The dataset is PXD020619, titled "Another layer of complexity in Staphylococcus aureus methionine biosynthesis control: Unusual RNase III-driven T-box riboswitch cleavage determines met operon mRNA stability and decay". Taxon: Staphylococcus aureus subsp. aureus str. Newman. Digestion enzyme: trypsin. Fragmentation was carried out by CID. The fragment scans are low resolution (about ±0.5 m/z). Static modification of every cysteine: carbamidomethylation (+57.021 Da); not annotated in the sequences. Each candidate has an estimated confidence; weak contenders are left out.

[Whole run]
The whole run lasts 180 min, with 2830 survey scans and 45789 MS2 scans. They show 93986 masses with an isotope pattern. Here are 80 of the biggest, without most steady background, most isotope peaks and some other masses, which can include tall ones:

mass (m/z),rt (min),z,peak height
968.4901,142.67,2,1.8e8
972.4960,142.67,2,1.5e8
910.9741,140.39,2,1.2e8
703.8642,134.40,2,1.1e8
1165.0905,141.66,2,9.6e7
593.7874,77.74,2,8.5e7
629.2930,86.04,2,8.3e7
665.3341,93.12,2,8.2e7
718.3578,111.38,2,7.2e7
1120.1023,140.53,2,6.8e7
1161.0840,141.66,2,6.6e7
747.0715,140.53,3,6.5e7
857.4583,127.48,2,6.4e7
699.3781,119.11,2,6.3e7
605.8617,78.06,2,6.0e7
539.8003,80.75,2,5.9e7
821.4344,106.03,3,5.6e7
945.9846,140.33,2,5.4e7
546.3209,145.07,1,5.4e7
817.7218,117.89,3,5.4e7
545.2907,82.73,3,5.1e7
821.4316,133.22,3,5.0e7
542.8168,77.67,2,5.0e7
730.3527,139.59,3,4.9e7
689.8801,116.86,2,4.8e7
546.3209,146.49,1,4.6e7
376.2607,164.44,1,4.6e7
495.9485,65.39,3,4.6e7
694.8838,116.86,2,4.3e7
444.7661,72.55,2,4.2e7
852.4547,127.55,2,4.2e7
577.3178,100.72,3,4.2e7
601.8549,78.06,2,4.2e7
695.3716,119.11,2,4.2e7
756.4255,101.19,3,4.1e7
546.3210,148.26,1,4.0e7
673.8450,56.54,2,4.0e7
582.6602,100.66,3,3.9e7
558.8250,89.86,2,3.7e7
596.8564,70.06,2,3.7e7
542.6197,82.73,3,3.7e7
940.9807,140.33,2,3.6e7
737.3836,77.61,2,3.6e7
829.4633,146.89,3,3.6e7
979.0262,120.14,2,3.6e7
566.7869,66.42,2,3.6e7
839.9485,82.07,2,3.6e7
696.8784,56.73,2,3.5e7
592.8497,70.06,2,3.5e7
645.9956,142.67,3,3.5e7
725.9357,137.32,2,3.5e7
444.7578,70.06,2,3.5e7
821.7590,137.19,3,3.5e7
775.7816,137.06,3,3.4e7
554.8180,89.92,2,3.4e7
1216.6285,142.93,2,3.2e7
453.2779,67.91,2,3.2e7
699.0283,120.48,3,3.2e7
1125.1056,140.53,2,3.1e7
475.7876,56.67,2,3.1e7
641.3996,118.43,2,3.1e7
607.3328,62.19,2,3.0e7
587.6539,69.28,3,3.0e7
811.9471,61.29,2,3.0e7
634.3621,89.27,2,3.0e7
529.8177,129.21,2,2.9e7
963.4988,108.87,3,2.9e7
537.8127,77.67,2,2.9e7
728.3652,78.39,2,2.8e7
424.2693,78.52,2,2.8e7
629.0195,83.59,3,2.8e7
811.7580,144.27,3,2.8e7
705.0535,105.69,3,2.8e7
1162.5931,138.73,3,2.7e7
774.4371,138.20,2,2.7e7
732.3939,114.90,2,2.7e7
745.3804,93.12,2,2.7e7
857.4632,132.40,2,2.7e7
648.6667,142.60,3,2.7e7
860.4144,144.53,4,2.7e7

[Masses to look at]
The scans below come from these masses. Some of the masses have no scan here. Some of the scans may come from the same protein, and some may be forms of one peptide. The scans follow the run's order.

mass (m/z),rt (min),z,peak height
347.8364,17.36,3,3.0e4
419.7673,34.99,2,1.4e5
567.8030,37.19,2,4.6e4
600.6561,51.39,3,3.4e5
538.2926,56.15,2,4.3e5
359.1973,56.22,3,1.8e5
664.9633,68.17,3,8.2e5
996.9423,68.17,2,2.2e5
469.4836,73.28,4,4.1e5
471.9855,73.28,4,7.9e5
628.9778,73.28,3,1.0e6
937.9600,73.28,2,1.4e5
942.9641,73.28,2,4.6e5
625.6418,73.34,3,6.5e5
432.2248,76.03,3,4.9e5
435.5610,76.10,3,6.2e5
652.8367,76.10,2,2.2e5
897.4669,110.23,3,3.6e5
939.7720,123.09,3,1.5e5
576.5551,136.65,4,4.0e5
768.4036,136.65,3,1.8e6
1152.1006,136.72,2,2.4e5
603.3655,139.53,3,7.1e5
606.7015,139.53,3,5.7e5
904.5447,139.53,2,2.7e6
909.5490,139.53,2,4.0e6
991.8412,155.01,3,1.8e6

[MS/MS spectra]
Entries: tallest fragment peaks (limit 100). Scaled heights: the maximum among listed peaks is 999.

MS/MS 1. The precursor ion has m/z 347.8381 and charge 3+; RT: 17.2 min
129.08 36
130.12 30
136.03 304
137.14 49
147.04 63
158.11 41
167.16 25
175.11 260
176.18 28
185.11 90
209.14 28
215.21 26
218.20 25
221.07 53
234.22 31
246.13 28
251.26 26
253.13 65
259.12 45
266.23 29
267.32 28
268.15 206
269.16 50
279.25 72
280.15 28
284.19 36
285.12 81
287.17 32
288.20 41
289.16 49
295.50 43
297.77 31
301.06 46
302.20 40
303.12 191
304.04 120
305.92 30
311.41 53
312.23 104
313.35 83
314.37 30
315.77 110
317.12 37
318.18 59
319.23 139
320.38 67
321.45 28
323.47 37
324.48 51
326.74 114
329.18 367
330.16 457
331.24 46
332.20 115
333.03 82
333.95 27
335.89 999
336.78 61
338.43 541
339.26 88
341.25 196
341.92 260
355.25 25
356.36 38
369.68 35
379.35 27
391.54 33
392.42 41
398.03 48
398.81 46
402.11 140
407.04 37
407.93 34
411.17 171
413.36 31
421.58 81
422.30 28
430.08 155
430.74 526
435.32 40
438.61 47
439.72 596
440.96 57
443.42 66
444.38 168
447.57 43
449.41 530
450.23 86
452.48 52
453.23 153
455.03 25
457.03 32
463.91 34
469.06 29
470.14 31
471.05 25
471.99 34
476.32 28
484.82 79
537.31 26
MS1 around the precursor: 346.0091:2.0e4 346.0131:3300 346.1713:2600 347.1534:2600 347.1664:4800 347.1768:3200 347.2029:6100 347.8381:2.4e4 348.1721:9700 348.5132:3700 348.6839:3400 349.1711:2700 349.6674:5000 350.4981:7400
Putative peptide: YGFHGTSHK(+8) [0.85]
Source protein: Acetate kinase (ackA, A6QHP5)
Peak assignments: 136.03 imm. Y, 221.07 b_2, 332.20 b_6^2, 341.92 prec-H2O^3, 411.17 y_7^2, 439.72 y_8^2, 444.38 b_8^2, 537.31 y_5

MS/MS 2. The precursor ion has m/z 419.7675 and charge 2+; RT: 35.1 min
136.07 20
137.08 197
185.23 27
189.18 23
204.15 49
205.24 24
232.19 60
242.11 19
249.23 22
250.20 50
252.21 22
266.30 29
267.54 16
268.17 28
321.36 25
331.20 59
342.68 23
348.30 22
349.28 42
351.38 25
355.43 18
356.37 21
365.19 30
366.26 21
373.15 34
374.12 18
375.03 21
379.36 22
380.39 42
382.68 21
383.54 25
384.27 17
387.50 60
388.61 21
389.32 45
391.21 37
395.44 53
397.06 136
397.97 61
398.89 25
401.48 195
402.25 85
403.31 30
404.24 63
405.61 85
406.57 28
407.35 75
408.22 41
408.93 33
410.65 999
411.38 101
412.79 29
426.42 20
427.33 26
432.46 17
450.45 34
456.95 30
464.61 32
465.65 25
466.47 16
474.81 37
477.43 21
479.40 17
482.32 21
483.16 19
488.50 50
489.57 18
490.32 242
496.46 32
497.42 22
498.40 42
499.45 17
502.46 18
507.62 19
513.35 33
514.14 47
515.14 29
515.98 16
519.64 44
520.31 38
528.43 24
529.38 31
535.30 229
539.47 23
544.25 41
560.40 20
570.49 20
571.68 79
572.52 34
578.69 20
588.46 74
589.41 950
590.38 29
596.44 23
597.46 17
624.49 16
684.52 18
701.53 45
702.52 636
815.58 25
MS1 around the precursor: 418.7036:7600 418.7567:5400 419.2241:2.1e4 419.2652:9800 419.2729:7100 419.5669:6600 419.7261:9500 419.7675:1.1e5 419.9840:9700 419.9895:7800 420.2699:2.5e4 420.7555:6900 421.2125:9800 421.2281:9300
Putative peptide: K(+8)IVTFGR(+10) [0.99]
Source protein: Ribonuclease J 1 (rnj1, Q99V09)
Peak assignments: 185.23 y_1, 232.19 b_2-H2O, 250.20 b_2, 321.36 a_3, 349.28 b_3, 389.32 y_3, 410.65 prec-H2O^2, 450.45 b_4, 490.32 y_4, 589.41 y_5, 590.38 y_5 13C, 702.52 y_6

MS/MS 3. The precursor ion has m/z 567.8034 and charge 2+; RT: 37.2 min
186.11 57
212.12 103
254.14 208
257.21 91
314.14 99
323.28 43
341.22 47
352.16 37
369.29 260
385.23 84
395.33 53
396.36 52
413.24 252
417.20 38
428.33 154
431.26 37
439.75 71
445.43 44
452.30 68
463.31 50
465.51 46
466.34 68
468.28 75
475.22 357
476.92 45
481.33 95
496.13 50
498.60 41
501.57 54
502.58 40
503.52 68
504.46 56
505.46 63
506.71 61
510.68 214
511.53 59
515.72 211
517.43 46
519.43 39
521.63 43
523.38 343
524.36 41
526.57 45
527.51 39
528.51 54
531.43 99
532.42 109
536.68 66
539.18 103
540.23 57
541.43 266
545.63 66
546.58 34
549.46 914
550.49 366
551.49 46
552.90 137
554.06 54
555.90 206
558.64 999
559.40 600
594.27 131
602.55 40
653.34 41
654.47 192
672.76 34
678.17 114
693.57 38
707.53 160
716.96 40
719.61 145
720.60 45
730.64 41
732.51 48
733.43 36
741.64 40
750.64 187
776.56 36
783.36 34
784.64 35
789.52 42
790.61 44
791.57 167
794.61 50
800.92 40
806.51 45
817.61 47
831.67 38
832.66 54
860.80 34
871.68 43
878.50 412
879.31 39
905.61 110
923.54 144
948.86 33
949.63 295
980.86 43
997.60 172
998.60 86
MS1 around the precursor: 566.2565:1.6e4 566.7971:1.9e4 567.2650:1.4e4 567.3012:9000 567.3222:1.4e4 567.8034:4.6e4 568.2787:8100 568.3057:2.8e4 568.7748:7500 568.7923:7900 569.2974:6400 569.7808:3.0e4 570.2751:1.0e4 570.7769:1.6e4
Putative peptide: NAASHLLSEGK(+8) [0.99]
Source protein: UDP-N-acetylglucosamine 2-epimerase (non-hydrolyzing) (mnaA, A0A0H3KHZ3)
Peak assignments: 186.11 b_2, 212.12 y_2, 257.21 b_3, 323.28 y_3-H2O, 341.22 y_3, 428.33 y_4, 463.31 b_5-H2O, 475.22 y_9^2, 481.33 b_5, 541.43 y_5, 558.64 prec-H2O^2, 594.27 b_6, 654.47 y_6, 707.53 b_7, 776.56 b_8-H2O, 791.57 y_7, 794.61 b_8, 878.50 y_8, 879.31 y_8 13C, 905.61 b_9-H2O, 923.54 b_9, 949.63 y_9

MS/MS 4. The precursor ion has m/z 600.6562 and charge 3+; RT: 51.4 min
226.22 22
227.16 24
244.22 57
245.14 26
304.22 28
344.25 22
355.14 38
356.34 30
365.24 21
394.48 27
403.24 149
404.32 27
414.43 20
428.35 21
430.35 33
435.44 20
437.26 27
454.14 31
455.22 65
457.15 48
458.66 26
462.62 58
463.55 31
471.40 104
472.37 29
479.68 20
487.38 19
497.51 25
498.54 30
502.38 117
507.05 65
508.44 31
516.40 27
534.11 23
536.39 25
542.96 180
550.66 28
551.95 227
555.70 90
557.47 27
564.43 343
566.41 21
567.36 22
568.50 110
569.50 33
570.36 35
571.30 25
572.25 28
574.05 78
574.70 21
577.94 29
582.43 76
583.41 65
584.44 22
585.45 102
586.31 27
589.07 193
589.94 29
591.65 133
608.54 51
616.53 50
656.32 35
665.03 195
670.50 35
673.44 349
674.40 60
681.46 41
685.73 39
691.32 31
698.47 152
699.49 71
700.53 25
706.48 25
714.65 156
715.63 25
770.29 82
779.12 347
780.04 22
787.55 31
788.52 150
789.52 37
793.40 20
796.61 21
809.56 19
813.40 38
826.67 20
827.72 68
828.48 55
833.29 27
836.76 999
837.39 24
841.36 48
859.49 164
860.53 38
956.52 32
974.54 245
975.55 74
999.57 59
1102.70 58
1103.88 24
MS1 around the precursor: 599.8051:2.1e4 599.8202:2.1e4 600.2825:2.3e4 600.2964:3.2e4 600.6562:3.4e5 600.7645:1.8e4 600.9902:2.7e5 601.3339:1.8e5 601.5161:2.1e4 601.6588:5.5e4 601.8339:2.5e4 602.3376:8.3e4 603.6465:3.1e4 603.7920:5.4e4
Putative peptide: KDEVIIKDADGNVVER [0.99]
Source protein: Glutamine--fructose-6-phosphate aminotransferase [isomerizing] (glmS, P64227)
Peak assignments: 226.22 b_2-H2O, 227.16 b_2-NH3, 244.22 b_2, 304.22 y_2, 403.24 y_3, 404.32 y_3 13C, 471.40 b_8^2, 502.38 y_4, 542.96 y_10-H2O^2 or b_15^3, 551.95 y_10^2, 555.70 b_10-H2O^2 or b_10-NH3^2, 564.43 b_10^2, 567.36 b_5-H2O, 585.45 b_5, 586.31 b_5 13C, 665.03 y_12^2, 673.44 y_6, 674.40 y_6 13C, 681.46 b_6-NH3, 698.47 b_6, 714.65 y_13^2, 779.12 y_14^2, 788.52 y_7, 789.52 y_7 13C, 826.67 b_7, 836.76 y_15^2, 859.49 y_8, 860.53 y_8 13C, 974.54 y_9, 975.55 y_9 13C, 1102.70 y_10, 1103.88 y_10 13C

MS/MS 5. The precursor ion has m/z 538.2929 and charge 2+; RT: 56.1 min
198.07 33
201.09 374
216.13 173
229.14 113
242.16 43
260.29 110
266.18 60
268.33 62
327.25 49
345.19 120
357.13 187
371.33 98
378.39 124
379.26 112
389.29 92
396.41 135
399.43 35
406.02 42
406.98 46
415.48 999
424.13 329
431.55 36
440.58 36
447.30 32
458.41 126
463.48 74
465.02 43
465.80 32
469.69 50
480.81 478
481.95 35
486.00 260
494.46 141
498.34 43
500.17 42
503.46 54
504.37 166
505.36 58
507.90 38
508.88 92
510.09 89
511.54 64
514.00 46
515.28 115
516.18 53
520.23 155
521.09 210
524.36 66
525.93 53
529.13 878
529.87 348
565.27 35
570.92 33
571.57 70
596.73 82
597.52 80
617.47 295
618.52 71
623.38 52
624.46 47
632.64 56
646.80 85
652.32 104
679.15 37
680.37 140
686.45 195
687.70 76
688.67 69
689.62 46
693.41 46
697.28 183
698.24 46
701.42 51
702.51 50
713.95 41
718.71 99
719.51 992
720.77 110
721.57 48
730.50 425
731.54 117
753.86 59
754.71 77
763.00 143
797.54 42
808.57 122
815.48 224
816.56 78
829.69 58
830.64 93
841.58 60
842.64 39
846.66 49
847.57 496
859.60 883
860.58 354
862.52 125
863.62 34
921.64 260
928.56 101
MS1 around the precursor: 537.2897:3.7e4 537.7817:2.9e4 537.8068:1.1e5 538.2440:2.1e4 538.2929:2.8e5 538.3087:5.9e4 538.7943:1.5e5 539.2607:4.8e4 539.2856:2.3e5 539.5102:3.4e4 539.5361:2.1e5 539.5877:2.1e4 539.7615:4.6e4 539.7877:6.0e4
Putative peptide: DIQWHQIK(+8) [0.99]
Source protein: Ribonuclease J 1 (rnj1, Q99V09)
Peak assignments: 201.09 a_2, 229.14 b_2, 268.33 y_2, 357.13 b_3, 378.39 y_3-H2O, 396.41 y_3, 424.13 y_6^2, 480.81 y_7^2, 529.13 prec-H2O^2, 680.37 b_5, 719.51 y_5, 808.57 b_6, 847.57 y_6, 921.64 b_7

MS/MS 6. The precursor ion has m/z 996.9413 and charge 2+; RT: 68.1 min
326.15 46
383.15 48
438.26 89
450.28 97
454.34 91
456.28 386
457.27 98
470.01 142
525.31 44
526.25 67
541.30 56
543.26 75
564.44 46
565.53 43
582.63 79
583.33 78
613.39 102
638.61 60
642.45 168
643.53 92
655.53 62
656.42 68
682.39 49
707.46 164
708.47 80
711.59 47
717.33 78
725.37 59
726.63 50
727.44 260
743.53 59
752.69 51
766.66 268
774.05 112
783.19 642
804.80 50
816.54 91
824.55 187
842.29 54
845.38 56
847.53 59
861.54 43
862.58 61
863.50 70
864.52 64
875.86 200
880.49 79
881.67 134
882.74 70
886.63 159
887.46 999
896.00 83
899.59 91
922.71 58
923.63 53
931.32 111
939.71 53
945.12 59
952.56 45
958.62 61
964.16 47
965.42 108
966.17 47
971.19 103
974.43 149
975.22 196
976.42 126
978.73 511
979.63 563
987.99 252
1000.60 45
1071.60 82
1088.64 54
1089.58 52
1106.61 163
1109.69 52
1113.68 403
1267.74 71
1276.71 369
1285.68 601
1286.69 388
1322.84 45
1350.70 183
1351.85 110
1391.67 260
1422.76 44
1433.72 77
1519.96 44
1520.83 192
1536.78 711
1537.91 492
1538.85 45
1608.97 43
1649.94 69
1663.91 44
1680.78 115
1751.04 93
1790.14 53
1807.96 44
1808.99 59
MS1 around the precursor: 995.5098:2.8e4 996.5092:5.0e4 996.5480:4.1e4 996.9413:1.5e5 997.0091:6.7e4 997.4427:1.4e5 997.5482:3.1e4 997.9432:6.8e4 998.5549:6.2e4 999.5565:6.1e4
Putative peptide: NQTEEDYLICNYHQR(+10) [0.99]
Source protein: UDP-N-acetylmuramoylalanine--D-glutamate ligase (murD, A6QG83)
Peak assignments: 326.15 b_3-H2O, 450.28 y_3, 456.28 b_4-NH3, 457.27 b_4-NH3 13C, 613.39 y_4, 717.33 b_6, 727.44 y_5, 816.54 y_12-H2O^2, 863.50 b_7-NH3, 875.86 y_13^2, 880.49 b_7, 887.46 y_6, 987.99 prec-H2O^2, 1000.60 y_7, 1088.64 b_9-H2O, 1106.61 b_9, 1113.68 y_8, 1276.71 y_9, 1391.67 y_10, 1520.83 y_11, 1649.94 y_12, 1680.78 b_13, 1751.04 y_13, 1808.99 b_14

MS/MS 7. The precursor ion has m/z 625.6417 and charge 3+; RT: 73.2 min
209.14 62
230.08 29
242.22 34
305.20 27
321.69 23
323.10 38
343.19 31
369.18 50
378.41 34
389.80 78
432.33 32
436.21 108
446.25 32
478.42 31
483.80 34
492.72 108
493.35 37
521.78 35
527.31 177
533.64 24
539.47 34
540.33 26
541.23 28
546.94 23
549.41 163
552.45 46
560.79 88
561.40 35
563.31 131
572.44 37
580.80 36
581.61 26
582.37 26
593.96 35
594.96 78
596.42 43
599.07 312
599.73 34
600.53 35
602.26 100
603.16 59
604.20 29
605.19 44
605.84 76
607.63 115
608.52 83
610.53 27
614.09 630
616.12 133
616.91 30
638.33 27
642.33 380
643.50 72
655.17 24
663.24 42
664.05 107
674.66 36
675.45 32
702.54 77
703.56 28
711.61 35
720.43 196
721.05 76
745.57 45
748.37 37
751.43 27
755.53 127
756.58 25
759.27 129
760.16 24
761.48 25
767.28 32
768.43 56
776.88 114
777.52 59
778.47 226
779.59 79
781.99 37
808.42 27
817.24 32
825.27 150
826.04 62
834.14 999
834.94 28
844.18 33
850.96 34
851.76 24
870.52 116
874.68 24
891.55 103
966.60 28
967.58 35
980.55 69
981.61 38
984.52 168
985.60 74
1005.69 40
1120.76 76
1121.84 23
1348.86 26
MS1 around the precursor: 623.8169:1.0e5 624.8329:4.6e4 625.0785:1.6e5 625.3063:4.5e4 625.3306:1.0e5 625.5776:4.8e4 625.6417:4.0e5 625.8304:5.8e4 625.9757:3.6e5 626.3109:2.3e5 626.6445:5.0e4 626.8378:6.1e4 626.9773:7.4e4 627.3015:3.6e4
Putative peptide: AHNIINDINDIDGTGHR [0.99]
Source protein: Acetate kinase (ackA, A6QHP5)
Peak assignments: 209.14 b_2, 305.20 b_3-H2O, 369.18 y_3, 436.21 b_4, 492.72 y_9^2, 527.31 y_5, 549.41 b_5, 560.79 b_10^2, 602.26 y_16^3, 642.33 y_6, 643.50 y_6 13C, 664.05 y_12^2, 720.43 y_13^2, 755.53 y_7, 756.58 y_7 13C, 776.88 y_14^2, 778.47 b_7, 779.59 b_7 13C, 834.14 y_15^2, 850.96 b_16^2, 870.52 y_8, 891.55 b_8, 984.52 y_9, 985.60 y_9 13C, 1005.69 b_9, 1120.76 b_10, 1121.84 b_10 13C, 1348.86 b_12

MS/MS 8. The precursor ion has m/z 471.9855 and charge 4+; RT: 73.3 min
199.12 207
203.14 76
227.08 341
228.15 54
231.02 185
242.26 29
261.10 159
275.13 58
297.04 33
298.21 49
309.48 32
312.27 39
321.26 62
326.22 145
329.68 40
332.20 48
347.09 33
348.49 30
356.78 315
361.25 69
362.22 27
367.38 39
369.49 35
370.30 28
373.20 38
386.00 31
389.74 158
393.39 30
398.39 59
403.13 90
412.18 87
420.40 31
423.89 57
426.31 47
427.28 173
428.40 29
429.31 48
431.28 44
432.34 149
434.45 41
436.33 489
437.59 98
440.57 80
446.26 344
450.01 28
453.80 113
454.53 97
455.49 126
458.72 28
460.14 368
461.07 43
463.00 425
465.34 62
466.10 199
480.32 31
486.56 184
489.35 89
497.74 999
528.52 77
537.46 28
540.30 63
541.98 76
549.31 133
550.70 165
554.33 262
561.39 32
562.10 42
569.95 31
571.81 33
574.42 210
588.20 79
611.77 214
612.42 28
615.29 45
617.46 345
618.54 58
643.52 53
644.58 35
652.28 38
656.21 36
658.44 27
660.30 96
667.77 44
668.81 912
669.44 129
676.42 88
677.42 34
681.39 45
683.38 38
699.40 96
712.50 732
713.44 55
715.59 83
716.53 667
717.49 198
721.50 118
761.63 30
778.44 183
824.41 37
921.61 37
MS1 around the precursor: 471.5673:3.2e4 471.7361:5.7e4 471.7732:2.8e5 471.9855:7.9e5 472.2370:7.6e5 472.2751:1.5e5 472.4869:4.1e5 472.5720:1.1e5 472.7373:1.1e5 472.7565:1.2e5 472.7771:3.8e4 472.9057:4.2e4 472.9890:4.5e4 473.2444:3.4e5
Compared with scan 7, the neutral mass is about 10.01 Da heavier. The peaks in common include scan 7's b_4, b_5 and b_7. Moved by the same mass, divided by the ion's charge: that scan's y_6 to 652.28, y_9^2 to 497.74, y_12^2 to 668.81.
Putative peptide: AHNIINDINDIDGTGHR(+10) [0.99]
Source protein: Acetate kinase (ackA, A6QHP5)
Peak assignments: 389.74 b_7^2, 436.33 b_4, 446.26 b_8^2, 480.32 y_4, 497.74 y_9^2, 549.31 b_5, 554.33 y_10^2, 611.77 y_11^2, 617.46 b_11^2, 652.28 y_6, 668.81 y_12^2, 778.44 b_7

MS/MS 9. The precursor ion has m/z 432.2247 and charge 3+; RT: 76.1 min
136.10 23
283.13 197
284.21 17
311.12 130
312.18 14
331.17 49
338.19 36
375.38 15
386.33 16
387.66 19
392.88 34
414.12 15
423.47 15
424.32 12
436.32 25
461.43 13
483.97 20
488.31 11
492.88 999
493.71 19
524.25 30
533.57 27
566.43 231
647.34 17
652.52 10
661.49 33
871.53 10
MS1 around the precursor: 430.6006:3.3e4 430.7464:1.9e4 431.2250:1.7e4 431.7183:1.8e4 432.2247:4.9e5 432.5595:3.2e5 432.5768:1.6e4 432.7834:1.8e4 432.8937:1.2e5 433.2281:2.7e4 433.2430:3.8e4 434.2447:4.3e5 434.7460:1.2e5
Putative peptide: YFLPIHGEYR [0.99]
Source protein: Ribonuclease J 1 (rnj1, Q99V09)
Peak assignments: 283.13 a_2, 311.12 b_2, 331.17 y_5^2, 338.19 y_2, 436.32 y_7^2, 483.97 y_8-H2O^2, 492.88 y_8^2, 524.25 y_4, 566.43 y_9^2, 661.49 y_5, 871.53 y_7

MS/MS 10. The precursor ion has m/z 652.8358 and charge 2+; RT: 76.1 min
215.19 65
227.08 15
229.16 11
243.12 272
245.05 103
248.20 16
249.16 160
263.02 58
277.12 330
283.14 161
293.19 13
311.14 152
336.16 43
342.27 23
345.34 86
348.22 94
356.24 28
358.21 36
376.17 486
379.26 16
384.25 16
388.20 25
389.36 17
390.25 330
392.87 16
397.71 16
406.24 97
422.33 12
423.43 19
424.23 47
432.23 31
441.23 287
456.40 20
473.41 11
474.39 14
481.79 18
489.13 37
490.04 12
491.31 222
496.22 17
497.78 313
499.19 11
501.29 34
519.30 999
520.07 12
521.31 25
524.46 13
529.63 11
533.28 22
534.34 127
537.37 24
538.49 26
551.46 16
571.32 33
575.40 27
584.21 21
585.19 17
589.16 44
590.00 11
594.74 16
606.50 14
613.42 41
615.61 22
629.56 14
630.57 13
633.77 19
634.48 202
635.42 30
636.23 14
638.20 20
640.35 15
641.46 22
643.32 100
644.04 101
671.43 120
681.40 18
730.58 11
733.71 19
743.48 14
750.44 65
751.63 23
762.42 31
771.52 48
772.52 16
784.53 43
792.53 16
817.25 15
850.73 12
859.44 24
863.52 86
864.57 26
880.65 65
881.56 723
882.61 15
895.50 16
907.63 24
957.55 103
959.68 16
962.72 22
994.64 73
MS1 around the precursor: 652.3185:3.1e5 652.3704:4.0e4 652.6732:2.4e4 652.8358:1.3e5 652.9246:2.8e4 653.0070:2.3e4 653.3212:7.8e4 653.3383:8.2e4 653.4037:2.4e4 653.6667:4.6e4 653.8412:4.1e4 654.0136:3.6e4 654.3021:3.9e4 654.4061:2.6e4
Against scan 9, the neutral mass is about 10.00 Da heavier. Recurring here: scan 9's b_2. Moved by the same mass, divided by the ion's charge: scan 9's y_2 to 348.22, y_4 to 534.34, y_5 to 671.43, y_7 to 881.56, y_7^2 to 441.23.
Putative peptide: YFLPIHGEYR(+10) [0.99]
Source protein: Ribonuclease J 1 (rnj1, Q99V09)
Peak assignments: 283.14 a_2, 311.14 b_2, 348.22 y_2, 406.24 b_3-H2O, 424.23 b_3, 441.23 y_7^2, 497.78 y_8^2, 521.31 b_4, 534.34 y_4, 634.48 b_5, 635.42 b_5 13C, 644.04 prec-H2O^2, 671.43 y_5, 771.52 b_6, 772.52 b_6 13C, 784.53 y_6, 863.52 y_7-H2O, 881.56 y_7, 882.61 y_7 13C, 957.55 b_8, 994.64 y_8

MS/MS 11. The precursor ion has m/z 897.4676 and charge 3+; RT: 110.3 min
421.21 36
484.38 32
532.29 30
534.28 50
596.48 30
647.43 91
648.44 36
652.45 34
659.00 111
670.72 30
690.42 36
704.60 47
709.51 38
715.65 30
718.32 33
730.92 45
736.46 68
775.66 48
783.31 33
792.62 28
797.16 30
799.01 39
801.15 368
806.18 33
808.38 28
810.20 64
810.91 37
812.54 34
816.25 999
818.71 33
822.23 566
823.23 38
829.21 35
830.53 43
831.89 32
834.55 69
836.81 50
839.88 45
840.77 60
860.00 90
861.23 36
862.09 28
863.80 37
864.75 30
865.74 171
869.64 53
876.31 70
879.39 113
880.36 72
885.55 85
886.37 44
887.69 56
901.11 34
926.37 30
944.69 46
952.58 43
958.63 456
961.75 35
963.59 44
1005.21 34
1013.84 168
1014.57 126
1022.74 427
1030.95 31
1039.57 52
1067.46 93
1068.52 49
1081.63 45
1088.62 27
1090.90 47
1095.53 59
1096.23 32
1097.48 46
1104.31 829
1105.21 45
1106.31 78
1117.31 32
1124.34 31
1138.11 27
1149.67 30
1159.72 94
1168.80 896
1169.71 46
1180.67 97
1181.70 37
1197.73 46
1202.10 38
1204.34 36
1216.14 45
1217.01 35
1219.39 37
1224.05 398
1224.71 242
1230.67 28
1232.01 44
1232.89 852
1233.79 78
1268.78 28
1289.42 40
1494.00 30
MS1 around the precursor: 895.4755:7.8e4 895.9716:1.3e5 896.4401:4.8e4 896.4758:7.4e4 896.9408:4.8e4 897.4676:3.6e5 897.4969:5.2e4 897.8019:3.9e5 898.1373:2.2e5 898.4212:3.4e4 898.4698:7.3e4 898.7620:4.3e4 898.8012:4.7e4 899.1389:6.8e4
Putative peptide: IIQEYQDAEGNLK(+8)IDQDIINDVK(+8) [0.99]
Source protein: Glutamine--fructose-6-phosphate aminotransferase [isomerizing] (glmS, P64227)
Peak assignments: 484.38 b_4, 596.48 y_5, 647.43 b_5, 648.44 b_5 13C, 659.00 y_11^2, 709.51 y_6, 801.15 y_14^2, 822.23 y_21^3, 860.00 y_22^3, 865.74 y_15^2, 952.58 y_8, 958.63 y_17^2, 1013.84 y_18-H2O^2, 1022.74 y_18^2, 1067.46 y_9, 1068.52 y_9 13C, 1104.31 y_19^2, 1159.72 y_20-H2O^2, 1168.80 y_20^2, 1180.67 y_10, 1181.70 y_10 13C, 1232.89 y_21^2

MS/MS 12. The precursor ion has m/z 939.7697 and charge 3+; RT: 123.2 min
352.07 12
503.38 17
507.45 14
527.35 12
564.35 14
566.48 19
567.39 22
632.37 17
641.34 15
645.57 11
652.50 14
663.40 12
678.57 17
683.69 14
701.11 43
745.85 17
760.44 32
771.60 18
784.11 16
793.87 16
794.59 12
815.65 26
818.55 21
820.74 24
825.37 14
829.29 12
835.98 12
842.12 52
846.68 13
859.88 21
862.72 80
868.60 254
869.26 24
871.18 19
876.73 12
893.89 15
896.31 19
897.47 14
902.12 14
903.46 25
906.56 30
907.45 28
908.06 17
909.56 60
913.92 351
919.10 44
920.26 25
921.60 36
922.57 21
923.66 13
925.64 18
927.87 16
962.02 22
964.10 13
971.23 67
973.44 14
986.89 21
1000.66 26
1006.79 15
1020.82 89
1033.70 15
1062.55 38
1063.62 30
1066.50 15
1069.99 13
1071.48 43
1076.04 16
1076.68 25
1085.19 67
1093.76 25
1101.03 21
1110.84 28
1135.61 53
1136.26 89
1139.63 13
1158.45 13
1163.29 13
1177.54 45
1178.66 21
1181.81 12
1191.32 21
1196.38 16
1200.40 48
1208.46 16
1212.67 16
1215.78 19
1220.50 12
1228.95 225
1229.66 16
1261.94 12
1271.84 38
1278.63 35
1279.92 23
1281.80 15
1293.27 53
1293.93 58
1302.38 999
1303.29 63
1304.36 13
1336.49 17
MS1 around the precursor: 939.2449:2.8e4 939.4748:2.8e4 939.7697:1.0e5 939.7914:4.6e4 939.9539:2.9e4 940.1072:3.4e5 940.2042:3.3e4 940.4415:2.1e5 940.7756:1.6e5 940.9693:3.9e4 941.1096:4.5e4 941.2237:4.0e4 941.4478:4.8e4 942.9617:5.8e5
Putative peptide: TIFGETEVEEYKLTDEDWENIEK [0.99]
Source protein: Lipoate--protein ligase 1 (SAV1028, A0A0H3JR16)
Peak assignments: 818.55 y_6, 842.12 y_13^2, 868.60 y_21^3, 971.23 y_15^2, 1000.66 b_17^2, 1020.82 y_16^2, 1062.55 y_8, 1063.62 y_8 13C, 1093.76 b_18^2, 1177.54 y_9, 1178.66 y_9 13C, 1200.40 y_19^2, 1228.95 y_20^2, 1271.84 b_21^2, 1278.63 y_10, 1302.38 y_21^2

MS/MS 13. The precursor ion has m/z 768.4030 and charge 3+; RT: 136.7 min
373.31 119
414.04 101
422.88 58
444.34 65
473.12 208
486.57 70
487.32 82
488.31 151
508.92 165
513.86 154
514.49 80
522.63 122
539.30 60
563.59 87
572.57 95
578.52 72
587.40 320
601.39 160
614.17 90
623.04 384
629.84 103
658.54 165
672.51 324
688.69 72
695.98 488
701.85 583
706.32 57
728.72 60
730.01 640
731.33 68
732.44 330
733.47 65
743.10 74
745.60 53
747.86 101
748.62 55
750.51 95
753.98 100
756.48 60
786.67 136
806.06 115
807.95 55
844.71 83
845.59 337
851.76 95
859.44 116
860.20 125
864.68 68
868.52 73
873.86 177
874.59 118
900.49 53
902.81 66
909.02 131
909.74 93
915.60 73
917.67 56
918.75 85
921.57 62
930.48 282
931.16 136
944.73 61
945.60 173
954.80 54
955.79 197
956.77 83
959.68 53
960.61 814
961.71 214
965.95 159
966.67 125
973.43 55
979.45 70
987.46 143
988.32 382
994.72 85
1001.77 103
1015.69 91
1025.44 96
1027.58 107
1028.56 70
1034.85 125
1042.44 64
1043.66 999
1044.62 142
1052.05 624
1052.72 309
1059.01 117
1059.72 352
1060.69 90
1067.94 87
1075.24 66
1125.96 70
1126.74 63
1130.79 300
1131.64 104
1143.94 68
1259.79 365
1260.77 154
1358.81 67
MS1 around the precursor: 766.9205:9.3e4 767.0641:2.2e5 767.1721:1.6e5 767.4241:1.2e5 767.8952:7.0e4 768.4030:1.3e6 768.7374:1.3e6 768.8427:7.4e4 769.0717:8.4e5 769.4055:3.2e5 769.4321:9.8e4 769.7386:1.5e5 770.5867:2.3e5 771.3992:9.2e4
Putative peptide: TVQDIK(+8)DHVEAVDIMLDAFK(+8) [0.99]
Source protein: Acetate kinase (ackA, A6QHP5)
Peak assignments: 373.31 y_3, 444.34 b_4, 488.31 y_4, 539.30 b_5-H2O, 578.52 b_10-H2O^2, 587.40 b_10^2, 601.39 y_5, 623.04 b_11^2, 672.51 b_12^2, 701.85 y_18^3, 730.01 b_13^2, 732.44 y_6, 733.47 y_6 13C, 786.67 b_14^2, 806.06 y_14^2, 845.59 y_7, 921.57 y_16-H2O^2, 930.48 y_16^2, 945.60 b_8, 960.61 y_8, 961.71 y_8 13C, 988.32 y_17^2, 1001.77 b_18^2, 1052.05 y_18^2, 1059.72 y_9, 1060.69 y_9 13C, 1075.24 b_19^2, 1130.79 y_10, 1131.64 y_10 13C, 1259.79 y_11, 1260.77 y_11 13C, 1358.81 y_12

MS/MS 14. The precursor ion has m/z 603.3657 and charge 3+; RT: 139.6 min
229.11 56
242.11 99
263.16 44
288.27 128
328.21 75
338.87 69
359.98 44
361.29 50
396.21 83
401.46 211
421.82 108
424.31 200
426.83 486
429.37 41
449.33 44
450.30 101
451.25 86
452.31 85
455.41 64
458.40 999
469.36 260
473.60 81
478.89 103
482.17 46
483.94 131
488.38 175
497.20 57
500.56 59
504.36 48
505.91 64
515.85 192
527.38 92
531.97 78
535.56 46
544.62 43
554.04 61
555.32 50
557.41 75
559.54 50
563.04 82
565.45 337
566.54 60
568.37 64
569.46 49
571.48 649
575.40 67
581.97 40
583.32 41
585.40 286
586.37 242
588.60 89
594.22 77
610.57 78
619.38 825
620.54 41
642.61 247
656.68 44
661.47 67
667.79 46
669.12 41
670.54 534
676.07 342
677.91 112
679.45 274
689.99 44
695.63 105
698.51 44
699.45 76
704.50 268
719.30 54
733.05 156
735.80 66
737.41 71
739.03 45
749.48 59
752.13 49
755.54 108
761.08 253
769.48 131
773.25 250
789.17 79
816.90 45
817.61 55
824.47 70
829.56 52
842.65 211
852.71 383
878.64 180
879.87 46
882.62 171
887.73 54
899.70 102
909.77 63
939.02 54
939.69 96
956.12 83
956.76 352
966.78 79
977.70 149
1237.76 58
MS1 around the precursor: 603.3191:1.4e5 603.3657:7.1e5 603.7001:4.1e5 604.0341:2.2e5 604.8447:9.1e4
Putative peptide: QLNIPIYGGPLALGLIR [0.99]
Source protein: Ribonuclease J 1 (rnj1, Q99V09)
Peak assignments: 288.27 y_2, 401.46 y_3, 426.83 y_8^2, 450.30 b_8^2, 455.41 y_9^2, 458.40 y_4, 469.36 b_4, 478.89 b_9^2, 483.94 y_10^2, 527.38 b_10^2, 565.45 y_11^2, 571.48 y_5, 619.38 b_12^2, 642.61 y_6, 670.54 y_13^2, 676.07 b_13^2, 679.45 b_6, 695.63 b_14-H2O^2, 704.50 b_14^2, 755.54 y_7, 761.08 b_15^2, 817.61 b_16^2, 842.65 b_7, 852.71 y_8, 882.62 b_8-NH3, 899.70 b_8, 909.77 y_9, 956.76 b_9, 966.78 y_10, 1237.76 b_12

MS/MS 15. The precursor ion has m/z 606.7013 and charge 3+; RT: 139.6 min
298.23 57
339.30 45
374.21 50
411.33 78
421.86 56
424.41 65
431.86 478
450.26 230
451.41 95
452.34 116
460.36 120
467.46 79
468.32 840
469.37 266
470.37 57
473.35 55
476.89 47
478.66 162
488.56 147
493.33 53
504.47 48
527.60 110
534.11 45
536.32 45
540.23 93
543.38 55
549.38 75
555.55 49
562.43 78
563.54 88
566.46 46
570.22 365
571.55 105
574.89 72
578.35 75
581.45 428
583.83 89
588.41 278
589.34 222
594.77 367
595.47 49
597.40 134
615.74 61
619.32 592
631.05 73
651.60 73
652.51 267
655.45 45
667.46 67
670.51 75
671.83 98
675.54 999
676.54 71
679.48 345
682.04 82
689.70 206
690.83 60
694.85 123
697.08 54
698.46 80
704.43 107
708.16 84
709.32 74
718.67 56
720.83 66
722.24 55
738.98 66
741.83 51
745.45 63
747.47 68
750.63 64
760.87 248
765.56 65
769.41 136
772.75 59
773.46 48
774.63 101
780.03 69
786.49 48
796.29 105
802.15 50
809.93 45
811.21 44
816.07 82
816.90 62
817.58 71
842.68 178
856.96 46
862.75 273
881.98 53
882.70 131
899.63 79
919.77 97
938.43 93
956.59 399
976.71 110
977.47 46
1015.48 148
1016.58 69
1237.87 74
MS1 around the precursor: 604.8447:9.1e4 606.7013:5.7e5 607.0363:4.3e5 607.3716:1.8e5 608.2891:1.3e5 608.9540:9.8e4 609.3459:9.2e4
Compared with scan 14, the neutral mass is about 10.01 Da heavier. Recurring here: scan 14's b_8^2, b_9, b_10^2, b_12, b_12^2, b_14^2, b_15^2 and b_16^2. Moved by the same mass: that scan's y_2 to 298.23, y_3 to 411.33, y_4 to 468.32, y_5 to 581.45, y_6 to 652.51.
Putative peptide: QLNIPIYGGPLALGLIR(+10) [0.99]
Source protein: Ribonuclease J 1 (rnj1, Q99V09)
Peak assignments: 298.23 y_2, 411.33 y_3, 431.86 y_8^2, 450.26 b_8^2, 452.34 b_4-NH3, 460.36 y_9^2, 468.32 y_4, 527.60 b_10^2, 549.38 b_5-NH3, 563.54 y_5-H2O, 566.46 b_5, 570.22 y_11^2, 581.45 y_5, 583.83 b_11^2, 619.32 b_12^2, 652.51 y_6, 675.54 y_13^2, 679.48 b_6, 704.43 b_14^2, 760.87 b_15^2, 765.56 y_7, 817.58 b_16^2, 842.68 b_7, 862.75 y_8, 899.63 b_8, 919.77 y_9, 956.59 b_9, 976.71 y_10, 1237.87 b_12

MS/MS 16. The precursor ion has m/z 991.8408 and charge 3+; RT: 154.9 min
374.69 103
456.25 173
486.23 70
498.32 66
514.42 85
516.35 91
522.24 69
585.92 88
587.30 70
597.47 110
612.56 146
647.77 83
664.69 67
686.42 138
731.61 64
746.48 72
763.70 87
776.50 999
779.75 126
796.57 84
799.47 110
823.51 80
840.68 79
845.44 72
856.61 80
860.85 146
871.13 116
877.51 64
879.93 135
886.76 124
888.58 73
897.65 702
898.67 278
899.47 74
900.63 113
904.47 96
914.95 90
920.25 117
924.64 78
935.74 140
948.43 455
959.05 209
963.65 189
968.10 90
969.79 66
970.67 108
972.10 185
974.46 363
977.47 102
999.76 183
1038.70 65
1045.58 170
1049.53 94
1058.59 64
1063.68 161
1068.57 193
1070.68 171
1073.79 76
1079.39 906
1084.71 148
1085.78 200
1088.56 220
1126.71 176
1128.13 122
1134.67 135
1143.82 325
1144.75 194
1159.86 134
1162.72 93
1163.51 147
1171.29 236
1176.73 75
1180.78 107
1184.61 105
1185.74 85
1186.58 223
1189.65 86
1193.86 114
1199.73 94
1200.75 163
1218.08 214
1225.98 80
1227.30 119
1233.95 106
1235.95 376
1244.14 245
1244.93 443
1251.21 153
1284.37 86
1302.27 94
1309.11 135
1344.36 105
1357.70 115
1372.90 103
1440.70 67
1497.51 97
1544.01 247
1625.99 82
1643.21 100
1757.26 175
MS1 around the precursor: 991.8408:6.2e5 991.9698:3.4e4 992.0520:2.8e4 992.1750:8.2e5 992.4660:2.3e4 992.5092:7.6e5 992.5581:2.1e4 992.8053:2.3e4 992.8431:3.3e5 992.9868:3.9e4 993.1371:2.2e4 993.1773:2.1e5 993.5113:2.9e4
Putative peptide: VTTAIEAIVDDAPIMEQIATDFLETTR(+10) [0.75]
Source protein: Glutamine--fructose-6-phosphate aminotransferase [isomerizing] (glmS, P64227), if the peptide is right
Peak assignments: 486.23 b_5, 498.32 y_4-H2O, 516.35 y_4, 587.30 a_6, 686.42 b_7, 776.50 y_6, 799.47 b_8, 974.46 y_8-H2O, 1038.70 y_18^2, 1045.58 y_9-H2O, 1063.68 y_9, 1176.73 y_10, 1199.73 b_12, 1235.95 y_22-H2O^2 or y_22-NH3^2, 1244.93 y_22^2

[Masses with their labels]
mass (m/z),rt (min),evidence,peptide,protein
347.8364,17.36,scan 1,YGFHGTSHK(+8),ackA
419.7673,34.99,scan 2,K(+8)IVTFGR(+10),rnj1
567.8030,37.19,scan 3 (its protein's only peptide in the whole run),NAASHLLSEGK(+8),mnaA (rests on one peptide)
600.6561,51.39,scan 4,KDEVIIKDADGNVVER,glmS
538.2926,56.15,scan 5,DIQWHQIK(+8),rnj1
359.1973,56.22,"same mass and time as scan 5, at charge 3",DIQWHQIK(+8),rnj1
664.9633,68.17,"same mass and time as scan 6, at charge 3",NQTEEDYLICNYHQR(+10),murD
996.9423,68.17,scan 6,NQTEEDYLICNYHQR(+10),murD
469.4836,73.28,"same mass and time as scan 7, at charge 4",AHNIINDINDIDGTGHR,ackA
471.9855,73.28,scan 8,AHNIINDINDIDGTGHR(+10),ackA
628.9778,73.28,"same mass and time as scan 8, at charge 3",AHNIINDINDIDGTGHR(+10),ackA
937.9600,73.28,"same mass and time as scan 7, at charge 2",AHNIINDINDIDGTGHR,ackA
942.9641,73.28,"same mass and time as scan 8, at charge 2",AHNIINDINDIDGTGHR(+10),ackA
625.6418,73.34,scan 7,AHNIINDINDIDGTGHR,ackA
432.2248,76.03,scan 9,YFLPIHGEYR,rnj1
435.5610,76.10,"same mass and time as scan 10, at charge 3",YFLPIHGEYR(+10),rnj1
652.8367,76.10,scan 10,YFLPIHGEYR(+10),rnj1
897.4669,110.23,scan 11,IIQEYQDAEGNLK(+8)IDQDIINDVK(+8),glmS
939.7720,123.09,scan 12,TIFGETEVEEYKLTDEDWENIEK,SAV1028
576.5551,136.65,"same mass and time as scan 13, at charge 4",TVQDIK(+8)DHVEAVDIMLDAFK(+8),ackA
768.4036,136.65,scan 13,TVQDIK(+8)DHVEAVDIMLDAFK(+8),ackA
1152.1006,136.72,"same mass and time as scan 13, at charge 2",TVQDIK(+8)DHVEAVDIMLDAFK(+8),ackA
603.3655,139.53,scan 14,QLNIPIYGGPLALGLIR,rnj1
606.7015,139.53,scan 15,QLNIPIYGGPLALGLIR(+10),rnj1
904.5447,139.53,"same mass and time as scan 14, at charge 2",QLNIPIYGGPLALGLIR,rnj1
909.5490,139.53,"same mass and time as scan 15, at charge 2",QLNIPIYGGPLALGLIR(+10),rnj1
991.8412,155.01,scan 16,VTTAIEAIVDDAPIMEQIATDFLETTR(+10) (uncertain),"glmS, if the peptide is right"

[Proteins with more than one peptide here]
- Scans 1, 7, 8 and 13: 3 peptides of Acetate kinase (ackA, A6QHP5). These scans cover residues 54-90 and 176-184 of its 400 residues.
- Scans 2, 5, 9, 10, 14 and 15: 4 peptides of Ribonuclease J 1 (rnj1, Q99V09). These scans cover residues 89-105, 251-257, 385-394 and 521-528 of its 565 residues.
- Scans 4 and 11: 2 peptides of Glutamine--fructose-6-phosphate aminotransferase [isomerizing] (glmS, P64227). These scans cover residues 217-232 and 267-289 of its 601 residues. Scan 16 may belong here too.